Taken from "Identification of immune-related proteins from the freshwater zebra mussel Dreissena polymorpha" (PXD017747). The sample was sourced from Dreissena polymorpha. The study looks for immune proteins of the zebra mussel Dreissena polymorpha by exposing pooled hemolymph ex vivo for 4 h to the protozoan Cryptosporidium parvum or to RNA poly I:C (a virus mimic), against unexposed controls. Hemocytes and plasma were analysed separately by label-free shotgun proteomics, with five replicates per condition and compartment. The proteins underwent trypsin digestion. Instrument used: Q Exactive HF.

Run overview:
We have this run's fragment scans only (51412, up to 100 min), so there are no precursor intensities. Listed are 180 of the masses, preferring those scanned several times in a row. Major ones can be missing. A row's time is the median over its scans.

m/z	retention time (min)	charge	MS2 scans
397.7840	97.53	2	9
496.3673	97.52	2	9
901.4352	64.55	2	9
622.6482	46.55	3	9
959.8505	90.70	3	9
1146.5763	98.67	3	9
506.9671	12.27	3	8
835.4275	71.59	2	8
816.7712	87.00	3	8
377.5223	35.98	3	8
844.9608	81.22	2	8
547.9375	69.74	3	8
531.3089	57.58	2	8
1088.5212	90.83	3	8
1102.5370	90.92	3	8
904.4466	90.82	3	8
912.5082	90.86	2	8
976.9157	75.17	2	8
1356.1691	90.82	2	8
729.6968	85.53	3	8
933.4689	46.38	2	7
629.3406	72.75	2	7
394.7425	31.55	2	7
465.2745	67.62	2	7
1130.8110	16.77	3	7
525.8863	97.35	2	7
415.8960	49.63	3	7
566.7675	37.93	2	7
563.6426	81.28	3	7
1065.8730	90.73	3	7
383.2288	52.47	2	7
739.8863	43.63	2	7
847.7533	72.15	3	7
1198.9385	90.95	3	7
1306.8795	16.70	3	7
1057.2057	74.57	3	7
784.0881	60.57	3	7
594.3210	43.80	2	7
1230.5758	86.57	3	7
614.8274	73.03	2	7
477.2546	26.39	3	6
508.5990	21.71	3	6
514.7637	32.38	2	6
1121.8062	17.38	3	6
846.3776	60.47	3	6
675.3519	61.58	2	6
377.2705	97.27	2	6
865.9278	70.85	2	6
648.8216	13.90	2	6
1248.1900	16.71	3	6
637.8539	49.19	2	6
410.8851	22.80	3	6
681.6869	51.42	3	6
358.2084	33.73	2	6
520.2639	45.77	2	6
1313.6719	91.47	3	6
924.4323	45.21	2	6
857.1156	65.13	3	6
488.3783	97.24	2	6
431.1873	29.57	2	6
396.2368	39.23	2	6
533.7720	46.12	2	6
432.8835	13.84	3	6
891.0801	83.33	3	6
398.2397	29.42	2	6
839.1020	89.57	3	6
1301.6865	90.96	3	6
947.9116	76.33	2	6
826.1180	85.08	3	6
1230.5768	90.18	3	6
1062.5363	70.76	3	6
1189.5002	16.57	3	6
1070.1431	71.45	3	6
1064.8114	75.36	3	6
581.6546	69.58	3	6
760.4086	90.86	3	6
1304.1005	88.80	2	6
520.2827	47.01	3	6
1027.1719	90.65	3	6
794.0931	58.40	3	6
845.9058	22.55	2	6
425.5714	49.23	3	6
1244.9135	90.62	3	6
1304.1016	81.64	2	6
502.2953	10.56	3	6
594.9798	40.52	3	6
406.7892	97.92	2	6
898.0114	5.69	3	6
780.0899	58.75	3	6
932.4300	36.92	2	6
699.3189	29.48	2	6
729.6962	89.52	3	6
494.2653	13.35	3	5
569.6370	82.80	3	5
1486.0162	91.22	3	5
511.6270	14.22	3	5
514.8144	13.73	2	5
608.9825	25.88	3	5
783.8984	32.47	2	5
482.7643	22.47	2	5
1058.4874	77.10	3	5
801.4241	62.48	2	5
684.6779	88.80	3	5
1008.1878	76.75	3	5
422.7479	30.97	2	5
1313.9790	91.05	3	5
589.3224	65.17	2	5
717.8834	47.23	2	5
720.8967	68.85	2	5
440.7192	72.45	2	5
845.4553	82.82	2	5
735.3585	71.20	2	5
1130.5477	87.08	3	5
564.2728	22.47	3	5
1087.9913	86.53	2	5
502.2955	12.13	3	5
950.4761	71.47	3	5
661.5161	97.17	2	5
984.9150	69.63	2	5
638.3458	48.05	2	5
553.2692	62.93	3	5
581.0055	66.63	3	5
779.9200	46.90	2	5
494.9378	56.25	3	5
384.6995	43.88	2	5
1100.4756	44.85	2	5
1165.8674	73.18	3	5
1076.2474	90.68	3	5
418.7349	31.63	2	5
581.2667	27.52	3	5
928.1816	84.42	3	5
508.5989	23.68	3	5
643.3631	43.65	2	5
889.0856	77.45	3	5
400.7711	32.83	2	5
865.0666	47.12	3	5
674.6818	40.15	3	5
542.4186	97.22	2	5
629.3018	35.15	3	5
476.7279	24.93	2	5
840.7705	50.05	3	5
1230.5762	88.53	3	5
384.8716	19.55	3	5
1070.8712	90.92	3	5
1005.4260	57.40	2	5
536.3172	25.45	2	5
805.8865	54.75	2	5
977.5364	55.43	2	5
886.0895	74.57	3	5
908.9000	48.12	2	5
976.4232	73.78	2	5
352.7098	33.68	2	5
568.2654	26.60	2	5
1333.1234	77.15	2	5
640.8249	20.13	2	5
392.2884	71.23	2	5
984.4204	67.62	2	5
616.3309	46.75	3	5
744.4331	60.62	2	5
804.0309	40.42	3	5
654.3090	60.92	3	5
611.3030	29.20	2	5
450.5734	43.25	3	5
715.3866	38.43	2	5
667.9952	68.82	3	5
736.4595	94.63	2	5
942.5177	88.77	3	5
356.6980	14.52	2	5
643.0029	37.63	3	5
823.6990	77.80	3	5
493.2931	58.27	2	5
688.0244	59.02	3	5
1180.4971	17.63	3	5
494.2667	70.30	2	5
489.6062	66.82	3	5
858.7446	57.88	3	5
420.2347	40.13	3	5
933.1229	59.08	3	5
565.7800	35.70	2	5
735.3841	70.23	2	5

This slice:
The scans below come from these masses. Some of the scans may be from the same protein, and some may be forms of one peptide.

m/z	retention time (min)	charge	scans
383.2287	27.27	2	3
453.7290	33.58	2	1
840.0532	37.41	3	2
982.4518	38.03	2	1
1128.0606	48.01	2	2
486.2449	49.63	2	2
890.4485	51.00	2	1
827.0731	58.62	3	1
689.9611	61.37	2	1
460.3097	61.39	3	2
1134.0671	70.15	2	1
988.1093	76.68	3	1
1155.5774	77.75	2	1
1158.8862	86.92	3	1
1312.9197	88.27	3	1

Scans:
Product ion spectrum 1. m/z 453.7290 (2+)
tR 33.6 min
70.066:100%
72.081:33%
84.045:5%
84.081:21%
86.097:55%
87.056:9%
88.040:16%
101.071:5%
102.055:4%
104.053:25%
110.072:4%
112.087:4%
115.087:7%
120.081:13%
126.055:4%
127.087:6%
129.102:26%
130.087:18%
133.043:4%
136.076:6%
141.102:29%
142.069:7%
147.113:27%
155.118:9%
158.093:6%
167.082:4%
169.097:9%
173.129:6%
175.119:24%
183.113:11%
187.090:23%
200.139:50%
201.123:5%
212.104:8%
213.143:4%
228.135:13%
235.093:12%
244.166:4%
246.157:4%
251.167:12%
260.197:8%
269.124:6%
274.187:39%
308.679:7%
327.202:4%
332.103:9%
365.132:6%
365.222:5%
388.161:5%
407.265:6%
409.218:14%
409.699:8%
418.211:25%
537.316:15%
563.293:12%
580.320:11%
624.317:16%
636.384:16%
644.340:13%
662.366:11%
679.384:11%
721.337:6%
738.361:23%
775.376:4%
Ion assignments:
147.113 y1
260.197 y2
407.265 y3
624.317 y5
738.361 y6
418.211 y7^2+
169.097 b2
129.102 y1-18
130.087 y1-17
721.337 y6-17
409.699 y7-17^2+
141.102 a2
269.124 int. PNG
332.103 int. NGC(cam)
70.066 immonium P
84.081 immonium K-17
86.097 immonium L/I
87.056 immonium N
120.081 immonium F
133.043 immonium C(cam)
Proposed peptide: APNGC(cam)FLK (confident, 99%)
Source protein: Fascin (DPMN_023724, A0A9D4LMM8)

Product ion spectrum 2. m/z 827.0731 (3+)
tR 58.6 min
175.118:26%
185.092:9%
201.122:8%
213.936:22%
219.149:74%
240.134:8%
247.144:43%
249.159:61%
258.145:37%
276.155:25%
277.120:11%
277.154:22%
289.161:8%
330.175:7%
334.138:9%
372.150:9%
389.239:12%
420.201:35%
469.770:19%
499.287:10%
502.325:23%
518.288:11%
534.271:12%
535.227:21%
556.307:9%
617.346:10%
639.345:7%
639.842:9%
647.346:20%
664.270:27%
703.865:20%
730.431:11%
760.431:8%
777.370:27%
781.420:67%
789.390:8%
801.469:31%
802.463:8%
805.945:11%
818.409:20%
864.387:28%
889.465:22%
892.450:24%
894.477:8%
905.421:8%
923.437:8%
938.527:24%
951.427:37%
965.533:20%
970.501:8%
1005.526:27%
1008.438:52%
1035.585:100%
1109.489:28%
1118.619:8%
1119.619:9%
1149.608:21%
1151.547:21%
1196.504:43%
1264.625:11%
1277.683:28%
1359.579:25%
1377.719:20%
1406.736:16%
Ion assignments:
175.118 y1
289.161 y2
420.201 y3
535.227 y4
664.270 y5
864.387 y7
951.427 y8
1008.438 y9
1109.489 y10
1359.579 y12
277.154 b2
892.450 b8
1005.526 b9
1118.619 b10
818.409 b7-17
249.159 a2
330.175 int. SNK
1119.619 b10 13C
Proposed peptide: YLSNKQTGILYSTGSSLEDMNR at M+2 (confident, 99%)
Source protein: Fascin (DPMN_023724, A0A9D4LMM8)

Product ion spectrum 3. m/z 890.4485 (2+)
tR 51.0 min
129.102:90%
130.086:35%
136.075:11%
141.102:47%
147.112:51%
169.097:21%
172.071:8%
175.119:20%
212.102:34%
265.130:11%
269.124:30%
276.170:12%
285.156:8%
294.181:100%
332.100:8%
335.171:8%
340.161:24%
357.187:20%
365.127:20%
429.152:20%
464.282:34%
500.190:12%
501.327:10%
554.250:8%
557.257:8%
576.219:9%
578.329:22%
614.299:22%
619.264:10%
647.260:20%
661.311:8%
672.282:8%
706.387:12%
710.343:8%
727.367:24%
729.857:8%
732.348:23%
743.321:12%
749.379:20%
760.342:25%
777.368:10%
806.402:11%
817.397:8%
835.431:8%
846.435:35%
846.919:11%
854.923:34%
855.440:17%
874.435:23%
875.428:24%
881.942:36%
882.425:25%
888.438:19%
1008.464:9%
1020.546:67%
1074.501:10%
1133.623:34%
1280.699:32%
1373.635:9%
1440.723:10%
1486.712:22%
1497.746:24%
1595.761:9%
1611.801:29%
Compared with scan 1, this peptide measures about 873.44 Da heavier. Recurring here: that scan's b2 and y1. Moved by the same mass, divided by the ion's charge: that scan's y2 to 1133.623 (y10 here), y3 to 1280.699 (y11 here), y5 to 1497.746 (y13 here), y6 to 1611.801 (y14 here), y7^2+ to 854.923 (y15^2+ here).
Ion assignments:
147.112 y1
294.181 y2
464.282 y4
578.329 y5
706.387 y6
835.431 y7
1020.546 y9
1133.623 y10
1280.699 y11
1440.723 y12
1497.746 y13
749.379 y13^2+
1611.801 y14
806.402 y14^2+
854.923 y15^2+
169.097 b2
340.161 b4
500.190 b5
647.260 b6
760.342 b7
888.438 b8
1074.501 b10
1373.635 b13
1486.712 b14
817.397 b15^2+
129.102 y1-18
130.086 y1-17
276.170 y2-18
874.435 y8-18
875.428 y8-17
265.130 b3-18
743.321 b7-17
141.102 a2
619.264 a6
732.348 a7
881.942 precursor-17^2+
172.071 int. NG
212.102 int. PN
269.124 int. PNG
285.156 int. NGL
332.100 int. NGC(cam)
365.127 int. GC(cam)F
429.152 int. PNGC(cam)
576.219 int. PNGC(cam)F
Proposed peptide: APNGC(cam)FLKGEQNGLFK (confident, 99%)
Source protein: Fascin (DPMN_023724, A0A9D4LMM8)

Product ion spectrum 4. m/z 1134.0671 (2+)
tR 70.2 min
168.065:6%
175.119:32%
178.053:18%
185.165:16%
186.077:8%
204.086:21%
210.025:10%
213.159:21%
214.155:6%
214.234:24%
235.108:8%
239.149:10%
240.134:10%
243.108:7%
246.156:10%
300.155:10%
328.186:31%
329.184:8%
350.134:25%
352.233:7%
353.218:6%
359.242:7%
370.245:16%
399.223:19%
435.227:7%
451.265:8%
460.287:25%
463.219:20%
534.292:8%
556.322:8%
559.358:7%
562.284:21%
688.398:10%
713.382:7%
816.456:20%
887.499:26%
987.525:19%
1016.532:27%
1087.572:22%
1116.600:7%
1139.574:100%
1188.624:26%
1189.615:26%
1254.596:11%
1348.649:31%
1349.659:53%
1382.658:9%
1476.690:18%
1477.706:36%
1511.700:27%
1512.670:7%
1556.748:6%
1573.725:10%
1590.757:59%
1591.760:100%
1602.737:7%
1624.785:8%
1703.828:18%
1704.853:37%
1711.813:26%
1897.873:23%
Ion assignments:
175.119 y1
451.265 y3
1139.574 y9
1254.596 y10
1382.658 y11
1511.700 y12
1624.785 y13
1711.813 y14
370.245 b3
556.322 b4
239.149 b2-18
240.134 b2-17
352.233 b3-18
353.218 b3-17
Proposed peptide: KQIWSIEQDPAEEYVYIR (confident, 99%)
Source protein: Fascin (DPMN_023724, A0A9D4LMM8)
Looks chimeric with: VLDAYINQC(cam)TAEAQEVTLAR, 2+, precursor 1133.06. Ions: b2 213.159, y2 246.156, b3 328.186, y3 359.242, b4 399.223, y4 460.287, y5 559.358, b5 562.284, y6 688.398, y7 816.456, y8 887.499, y9 1016.532, y10 1087.572, y11 1188.624, y12 1348.649, y14 1590.757, y15 1703.828

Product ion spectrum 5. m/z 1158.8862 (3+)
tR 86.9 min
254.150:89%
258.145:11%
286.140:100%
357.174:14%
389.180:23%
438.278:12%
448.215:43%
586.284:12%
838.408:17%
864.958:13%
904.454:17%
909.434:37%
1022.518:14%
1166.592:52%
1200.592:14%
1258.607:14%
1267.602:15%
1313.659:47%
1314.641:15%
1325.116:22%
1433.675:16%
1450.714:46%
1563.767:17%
Ion assignments:
448.215 y4
838.408 y7
909.434 y8
1022.518 y9
1166.592 y11
1313.659 y12
1450.714 y13
1563.767 y14
286.140 b3
1433.675 y13-17
1258.607 y22-17^2+
258.145 a3
Proposed peptide: DGLLQDAIDANTLYM(ox)MEIHFGSLAFKDSEGR at M+1 (doubtful, 35%); DGLLQDAIDANTLYMM(ox)EIHFGSLAFKDSEGR at M+1 (doubtful, 30%); DGLLQDAIDAN(deam)TLYM(ox)MEIHFGSLAFKDSEGR (doubtful, 20%)
Source protein: Fascin (DPMN_023724, A0A9D4LMM8)

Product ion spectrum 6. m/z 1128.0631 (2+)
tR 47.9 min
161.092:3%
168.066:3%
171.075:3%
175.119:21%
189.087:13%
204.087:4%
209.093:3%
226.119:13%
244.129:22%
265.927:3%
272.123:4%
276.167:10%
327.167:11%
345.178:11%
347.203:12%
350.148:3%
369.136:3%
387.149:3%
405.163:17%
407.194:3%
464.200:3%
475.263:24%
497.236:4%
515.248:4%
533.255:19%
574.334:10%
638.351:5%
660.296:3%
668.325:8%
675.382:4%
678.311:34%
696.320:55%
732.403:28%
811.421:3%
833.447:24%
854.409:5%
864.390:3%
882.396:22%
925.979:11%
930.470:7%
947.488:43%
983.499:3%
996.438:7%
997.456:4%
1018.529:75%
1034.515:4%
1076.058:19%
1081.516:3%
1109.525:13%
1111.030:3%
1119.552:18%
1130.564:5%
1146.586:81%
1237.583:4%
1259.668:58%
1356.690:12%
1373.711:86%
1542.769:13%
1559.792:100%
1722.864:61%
Ion assignments:
175.119 y1
276.167 y2
347.203 y3
475.263 y4
574.334 y5
675.382 y6
732.403 y7
833.447 y8
947.488 y9
1018.529 y10
1146.586 y11
1259.668 y12
1373.711 y13
1559.792 y14
1722.864 y15
925.979 y16^2+
983.499 y17^2+
189.087 b2
405.163 b4
533.255 b5
696.320 b6
882.396 b7
996.438 b8
1109.525 b9
1237.583 b10
930.470 y9-17
1356.690 y13-17
1542.769 y14-17
171.075 b2-18
272.123 b3-18
387.149 b4-18
515.248 b5-18
678.311 b6-18
864.390 b7-18
161.092 a2
668.325 a6
854.409 a7
1119.552 precursor-17^2+
244.129 int. DK
327.167 int. TDK-18
345.178 int. TDK
350.148 int. YW
407.194 int. DKY
Proposed peptide: TSTDKYWNLQANTGTVQATR (fairly confident, 90%)
Source protein: Fascin (DPMN_023724, A0A9D4LMM8)

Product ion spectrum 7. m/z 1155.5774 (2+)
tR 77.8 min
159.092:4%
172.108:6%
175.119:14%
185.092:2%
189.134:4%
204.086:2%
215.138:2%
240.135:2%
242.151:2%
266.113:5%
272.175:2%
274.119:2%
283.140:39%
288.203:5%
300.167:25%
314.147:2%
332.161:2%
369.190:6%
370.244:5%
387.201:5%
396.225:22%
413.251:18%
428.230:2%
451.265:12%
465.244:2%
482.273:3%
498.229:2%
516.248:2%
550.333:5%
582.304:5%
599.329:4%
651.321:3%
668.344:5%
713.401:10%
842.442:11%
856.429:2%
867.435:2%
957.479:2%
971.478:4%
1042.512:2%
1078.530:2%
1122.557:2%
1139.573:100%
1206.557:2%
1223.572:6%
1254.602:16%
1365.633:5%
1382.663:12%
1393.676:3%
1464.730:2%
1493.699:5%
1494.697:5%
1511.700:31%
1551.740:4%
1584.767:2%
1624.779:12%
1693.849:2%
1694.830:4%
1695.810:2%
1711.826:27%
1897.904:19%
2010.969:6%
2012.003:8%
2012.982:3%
Compared with scan 4, this peptide measures about 43.02 Da heavier. Recurring here: scan 4's y1, y3, y9, y10, y11, y12, y13 and y14. Shifted by that mass: scan 4's b4 to 599.329.
Ion assignments:
175.119 y1
288.203 y2
451.265 y3
550.333 y4
713.401 y5
842.442 y6
971.478 y7
1042.512 y8
1139.573 y9
1254.602 y10
1382.663 y11
1511.700 y12
1624.779 y13
1711.826 y14
856.429 y14^2+
1897.904 y15
2010.969 y16
300.167 b2
413.251 b3
599.329 b4
1122.557 y9-17
1365.633 y11-17
1493.699 y12-18
1494.697 y12-17
283.140 b2-17
396.225 b3-17
582.304 b4-17
668.344 b5-18
272.175 a2
242.151 int. QI
274.119 int. WS
369.190 int. IWS-18
387.201 int. IWS
428.230 int. QIW
516.248 int. WSIE
159.092 immonium W
Proposed peptide: K(carb)QIWSIEQDPAEEYVYIR (fairly confident, 85%); (carb)-KQIWSIEQDPAEEYVYIR (doubtful, 5%)
Source protein: Fascin (DPMN_023724, A0A9D4LMM8)

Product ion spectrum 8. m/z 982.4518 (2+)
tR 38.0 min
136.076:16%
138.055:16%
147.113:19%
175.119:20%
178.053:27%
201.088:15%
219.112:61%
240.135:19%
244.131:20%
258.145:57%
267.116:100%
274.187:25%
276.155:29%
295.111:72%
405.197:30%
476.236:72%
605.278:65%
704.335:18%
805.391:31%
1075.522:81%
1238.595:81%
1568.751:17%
Ion assignments:
147.113 y1
276.155 y2
405.197 y3
476.236 y4
605.278 y5
704.335 y6
805.391 y7
1075.522 y10
1238.595 y11
1568.751 y14
295.111 b2
258.145 y2-18
267.116 a2
201.088 int. EA
244.131 int. DK
136.076 immonium Y
Proposed peptide: YMTSDKYGNVTVEAEEK (confident, 99%)
Source protein: Fascin (DPMN_023724, A0A9D4LMM8)

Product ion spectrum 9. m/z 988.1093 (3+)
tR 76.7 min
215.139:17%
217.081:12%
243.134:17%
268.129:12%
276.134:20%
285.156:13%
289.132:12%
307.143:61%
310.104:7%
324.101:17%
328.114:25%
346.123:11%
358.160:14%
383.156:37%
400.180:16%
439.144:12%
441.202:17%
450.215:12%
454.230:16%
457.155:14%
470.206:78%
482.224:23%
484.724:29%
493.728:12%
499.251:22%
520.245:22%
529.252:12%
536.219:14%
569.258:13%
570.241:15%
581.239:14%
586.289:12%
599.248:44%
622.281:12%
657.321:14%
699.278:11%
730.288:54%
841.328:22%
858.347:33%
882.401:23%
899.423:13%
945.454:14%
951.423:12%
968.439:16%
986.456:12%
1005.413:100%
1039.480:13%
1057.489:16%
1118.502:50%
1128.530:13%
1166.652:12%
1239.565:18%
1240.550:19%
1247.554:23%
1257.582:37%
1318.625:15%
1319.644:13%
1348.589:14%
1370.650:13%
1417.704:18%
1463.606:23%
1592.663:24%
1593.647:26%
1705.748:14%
Ion assignments:
307.143 y2
470.206 y3
599.248 y4
730.288 y5
858.347 y6
1005.413 y7
1118.502 y8
1247.554 y9
1348.589 y10
1463.606 y11
1592.663 y12
1705.748 y13
285.156 b3
400.180 b4
499.251 b5
586.289 b6
657.321 b7
899.423 b9
986.456 b10
1057.489 b11
1128.530 b12
1257.582 b13
1370.650 b14
289.132 y2-18
581.239 y4-18
841.328 y6-17
268.129 b3-17
383.156 b4-17
482.224 b5-17
569.258 b6-17
882.401 b9-17
968.439 b10-18
1039.480 b11-18
1239.565 b13-18
1240.550 b13-17
215.139 int. EI-28
217.081 int. DT
243.134 int. EI
276.134 int. FQ
324.101 int. YC(cam)
328.114 int. EDT-18
346.123 int. EDT
358.160 int. IED
536.219 int. FQME
Proposed peptide: QGVDVSANQSAAEIEDTEIFQMEYC(cam)K (confident, 99%)
Source protein: Fascin (DPMN_023724, A0A9D4LMM8)

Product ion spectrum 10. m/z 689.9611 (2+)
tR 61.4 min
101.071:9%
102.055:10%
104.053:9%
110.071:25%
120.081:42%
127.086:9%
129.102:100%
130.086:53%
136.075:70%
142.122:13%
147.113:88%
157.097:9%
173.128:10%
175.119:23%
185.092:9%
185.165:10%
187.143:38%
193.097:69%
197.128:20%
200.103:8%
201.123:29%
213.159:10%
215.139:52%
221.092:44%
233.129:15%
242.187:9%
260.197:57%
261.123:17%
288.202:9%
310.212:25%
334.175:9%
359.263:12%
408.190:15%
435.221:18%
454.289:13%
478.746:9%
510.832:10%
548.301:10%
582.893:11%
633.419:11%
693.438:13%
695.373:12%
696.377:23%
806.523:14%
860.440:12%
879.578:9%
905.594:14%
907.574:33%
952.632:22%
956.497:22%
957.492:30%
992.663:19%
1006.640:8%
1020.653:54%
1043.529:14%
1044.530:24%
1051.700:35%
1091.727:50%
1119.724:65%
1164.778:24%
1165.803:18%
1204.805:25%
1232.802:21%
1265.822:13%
Ion assignments:
147.113 y1
260.197 y2
359.263 y3
952.632 y8
1051.700 y9
1164.778 y10
582.893 y10^2+
1265.822 y11
633.419 y11^2+
215.139 b2
907.574 b8
454.289 b8^2+
1020.653 b9
510.832 b9^2+
1119.724 b10
1232.802 b11
129.102 y1-18
130.086 y1-17
242.187 y2-18
197.128 b2-18
310.212 b3-18
187.143 a2
879.578 a8
992.663 a9
1091.727 a10
1204.805 a11
185.165 int. IV-28
213.159 int. IV
Proposed peptide: ITIVNRPLLVLK (confident, 99%)
Source protein: Fascin (DPMN_023724, A0A9D4LMM8)

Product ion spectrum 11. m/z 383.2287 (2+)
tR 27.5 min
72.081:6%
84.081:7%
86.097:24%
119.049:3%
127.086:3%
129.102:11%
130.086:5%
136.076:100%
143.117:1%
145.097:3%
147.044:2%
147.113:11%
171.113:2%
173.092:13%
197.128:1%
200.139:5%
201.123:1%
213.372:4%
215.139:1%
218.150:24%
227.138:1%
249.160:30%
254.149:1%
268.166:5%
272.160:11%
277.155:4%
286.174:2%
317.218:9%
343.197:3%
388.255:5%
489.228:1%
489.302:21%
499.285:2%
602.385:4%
Ion assignments:
147.113 y1
218.150 y2
317.218 y3
388.255 y4
489.302 y5
602.385 y6
277.155 b2
129.102 y1-18
130.086 y1-17
200.139 y2-18
201.123 y2-17
249.160 a2
143.117 int. AV-28
145.097 int. TA-28
171.113 int. AV
173.092 int. TA
197.128 int. LT-18
215.139 int. LT
254.149 int. TAV-18
268.166 int. LTA-18
272.160 int. TAV
286.174 int. LTA
343.197 int. TAVA
72.081 immonium V
84.081 immonium K-17
86.097 immonium L/I
136.076 immonium Y
Proposed peptide: YLTAVAK (confident, 99%)
Source protein: Fascin (DPMN_023724, A0A9D4LMM8)

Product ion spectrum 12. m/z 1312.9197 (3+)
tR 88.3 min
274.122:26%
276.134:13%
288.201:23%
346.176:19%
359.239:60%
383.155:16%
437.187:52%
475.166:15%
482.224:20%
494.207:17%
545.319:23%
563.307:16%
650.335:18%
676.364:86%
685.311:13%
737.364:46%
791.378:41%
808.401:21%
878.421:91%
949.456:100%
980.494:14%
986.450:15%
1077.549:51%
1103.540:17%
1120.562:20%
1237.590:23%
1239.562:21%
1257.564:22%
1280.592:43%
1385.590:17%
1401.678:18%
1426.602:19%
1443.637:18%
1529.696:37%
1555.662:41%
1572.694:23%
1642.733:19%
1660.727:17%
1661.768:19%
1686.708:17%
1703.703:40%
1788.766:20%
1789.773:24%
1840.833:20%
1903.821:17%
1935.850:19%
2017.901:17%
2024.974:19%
Ion assignments:
288.201 y2
359.239 y3
545.319 y4
676.364 y5
791.378 y6
878.421 y7
949.456 y8
1077.549 y9
1237.590 y10
1529.696 y12
986.450 b10
1257.564 b13
1789.773 b31^2+
383.155 b4-17
482.224 b5-17
1239.562 b13-18
276.134 int. FQ
Proposed peptide: QGVDVSANQSAAEIEDT(fo)EIFQM(ox)EYC(cam)KASDMWALR (doubtful, 30%)
Source protein: Fascin (DPMN_023724, A0A9D4LMM8), if the peptide is right

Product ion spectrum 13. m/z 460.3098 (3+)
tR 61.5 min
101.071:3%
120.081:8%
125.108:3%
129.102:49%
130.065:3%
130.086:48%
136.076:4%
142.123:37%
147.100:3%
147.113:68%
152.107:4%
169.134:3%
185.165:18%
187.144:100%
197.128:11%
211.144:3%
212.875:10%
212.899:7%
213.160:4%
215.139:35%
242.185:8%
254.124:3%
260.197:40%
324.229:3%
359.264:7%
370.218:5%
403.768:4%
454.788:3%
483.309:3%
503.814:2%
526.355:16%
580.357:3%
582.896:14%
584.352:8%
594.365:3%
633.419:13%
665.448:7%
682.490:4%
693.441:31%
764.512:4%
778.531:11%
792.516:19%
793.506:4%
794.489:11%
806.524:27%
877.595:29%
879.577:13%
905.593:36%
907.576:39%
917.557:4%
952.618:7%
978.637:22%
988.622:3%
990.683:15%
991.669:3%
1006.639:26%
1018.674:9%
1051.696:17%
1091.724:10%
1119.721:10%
Same neutral mass as scan 10, at another charge and at about the same time. Shared peaks include that scan's b10, y1, y2, y3, y8, y9, y10^2+ and y11^2+.
Ion assignments:
147.113 y1
260.197 y2
359.264 y3
682.490 y6
952.618 y8
1051.696 y9
526.355 y9^2+
582.896 y10^2+
633.419 y11^2+
215.139 b2
794.489 b7
907.576 b8
1119.721 b10
129.102 y1-18
130.086 y1-17
242.185 y2-18
197.128 b2-18
187.144 a2
879.577 a8
1091.724 a10
185.165 int. IV-28
211.144 int. PL
213.160 int. IV
324.229 int. PLL
370.218 int. VNR
Proposed peptide: ITIVNRPLLVLK (confident, 99%)
Source protein: Fascin (DPMN_023724, A0A9D4LMM8)

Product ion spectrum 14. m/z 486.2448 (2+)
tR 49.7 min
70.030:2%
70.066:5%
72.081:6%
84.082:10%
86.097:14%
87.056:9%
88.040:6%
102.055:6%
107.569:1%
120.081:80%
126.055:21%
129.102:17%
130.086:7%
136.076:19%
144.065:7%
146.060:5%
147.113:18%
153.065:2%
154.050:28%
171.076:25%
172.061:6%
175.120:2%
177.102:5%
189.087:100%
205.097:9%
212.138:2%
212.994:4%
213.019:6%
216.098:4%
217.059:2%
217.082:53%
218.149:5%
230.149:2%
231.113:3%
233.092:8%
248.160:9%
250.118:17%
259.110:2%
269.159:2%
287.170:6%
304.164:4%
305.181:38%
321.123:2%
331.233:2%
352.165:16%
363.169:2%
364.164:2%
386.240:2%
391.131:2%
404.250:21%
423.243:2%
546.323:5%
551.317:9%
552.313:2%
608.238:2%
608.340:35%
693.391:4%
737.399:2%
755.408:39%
Ion assignments:
147.113 y1
248.160 y2
305.181 y3
404.250 y4
551.317 y5
608.340 y6
755.408 y7
217.082 b2
129.102 y1-18
130.086 y1-17
230.149 y2-18
287.170 y3-18
386.240 y4-18
737.399 y7-18
189.087 a2
177.102 int. FG-28
205.097 int. FG
304.164 int. GFV
352.165 int. FGF
72.081 immonium V
84.082 immonium K-17
102.055 immonium E
120.081 immonium F
Proposed peptide: SEFGFVGTK (confident, 99%)
Source protein: Fascin (DPMN_023724, A0A9D4LMM8)

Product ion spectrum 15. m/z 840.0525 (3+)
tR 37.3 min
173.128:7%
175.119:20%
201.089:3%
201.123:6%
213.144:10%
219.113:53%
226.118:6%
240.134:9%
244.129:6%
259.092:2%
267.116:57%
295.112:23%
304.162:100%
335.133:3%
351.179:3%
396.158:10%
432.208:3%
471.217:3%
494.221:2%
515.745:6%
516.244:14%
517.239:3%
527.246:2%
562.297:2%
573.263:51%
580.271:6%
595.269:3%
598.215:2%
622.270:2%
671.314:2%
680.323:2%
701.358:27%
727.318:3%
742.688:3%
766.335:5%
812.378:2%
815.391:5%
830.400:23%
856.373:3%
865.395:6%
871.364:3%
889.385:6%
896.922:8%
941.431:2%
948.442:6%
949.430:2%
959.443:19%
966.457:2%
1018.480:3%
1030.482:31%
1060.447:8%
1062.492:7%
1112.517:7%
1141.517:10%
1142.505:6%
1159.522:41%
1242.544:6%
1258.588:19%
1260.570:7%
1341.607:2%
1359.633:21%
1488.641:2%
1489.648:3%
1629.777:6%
Relative to scan 8, the neutral mass is about 554.25 Da heavier. Shared peaks include that scan's b2. Shifted by that mass: scan 8's y1 to 701.358 (y6 here), y2 to 830.400 (y7 here), y3 to 959.443 (y8 here), y4 to 1030.482 (y9 here), y6 to 1258.588 (y11 here).
Ion assignments:
175.119 y1
304.162 y2
516.244 y4
573.263 y5
701.358 y6
351.179 y6^2+
830.400 y7
959.443 y8
1030.482 y9
515.745 y9^2+
580.271 y10^2+
1258.588 y11
1629.777 y15
815.391 y15^2+
896.922 y16^2+
1018.480 y18^2+
1112.517 y20^2+
295.112 b2
396.158 b3
598.215 b5
889.385 b7
1060.447 b9
1159.522 b10
1260.570 b11
1359.633 b12
680.323 b12^2+
812.378 y7-18
941.431 y8-18
471.217 y8-18^2+
1142.505 y10-17
871.364 b7-18
1141.517 b10-18
1242.544 b11-18
622.270 b11-17^2+
1341.607 b12-18
671.314 b12-18^2+
267.116 a2
173.128 int. VT-28
201.089 int. EA
201.123 int. VT
244.129 int. DK
259.092 int. EE
335.133 int. YGN
432.208 int. TSDK
Proposed peptide: YMTSDKYGNVTVEAEEKGPDER (confident, 99%)
Source protein: Fascin (DPMN_023724, A0A9D4LMM8)

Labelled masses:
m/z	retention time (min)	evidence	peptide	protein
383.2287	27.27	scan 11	YLTAVAK	Fascin (A0A9D4LMM8)
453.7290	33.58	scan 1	APNGC(cam)FLK	Fascin (A0A9D4LMM8)
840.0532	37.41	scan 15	YMTSDKYGNVTVEAEEKGPDER	Fascin (A0A9D4LMM8)
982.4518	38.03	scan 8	YMTSDKYGNVTVEAEEK	Fascin (A0A9D4LMM8)
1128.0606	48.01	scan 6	TSTDKYWNLQANTGTVQATR	Fascin (A0A9D4LMM8)
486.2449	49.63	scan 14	SEFGFVGTK	Fascin (A0A9D4LMM8)
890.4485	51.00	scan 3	APNGC(cam)FLKGEQNGLFK	Fascin (A0A9D4LMM8)
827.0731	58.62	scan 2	YLSNKQTGILYSTGSSLEDMNR at M+2	Fascin (A0A9D4LMM8)
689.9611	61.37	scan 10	ITIVNRPLLVLK	Fascin (A0A9D4LMM8)
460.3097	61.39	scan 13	ITIVNRPLLVLK	Fascin (A0A9D4LMM8)
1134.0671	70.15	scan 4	KQIWSIEQDPAEEYVYIR	Fascin (A0A9D4LMM8)
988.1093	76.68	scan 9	QGVDVSANQSAAEIEDTEIFQMEYC(cam)K	Fascin (A0A9D4LMM8)
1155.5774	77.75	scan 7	K(carb)QIWSIEQDPAEEYVYIR (site uncertain)	Fascin (A0A9D4LMM8)
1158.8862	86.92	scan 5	DGLLQDAIDANTLYM(ox)MEIHFGSLAFKDSEGR at M+1 (modification uncertain)	Fascin (A0A9D4LMM8)
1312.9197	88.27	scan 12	QGVDVSANQSAAEIEDT(fo)EIFQM(ox)EYC(cam)KASDMWALR (only a guess)	Fascin (A0A9D4LMM8), if the peptide is right

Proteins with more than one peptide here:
- Scans 1, 2, 3, 4, 5, 6, 7, 8, 9, 10, 11, 13, 14 and 15: 12 peptides of Fascin (DPMN_023724, A0A9D4LMM8). These scans cover residues 47-64, 70-91, 199-236, 275-300, 309-328, 356-377, 380-400 and 465-480 of its 494 residues. Scan 12 may belong here too.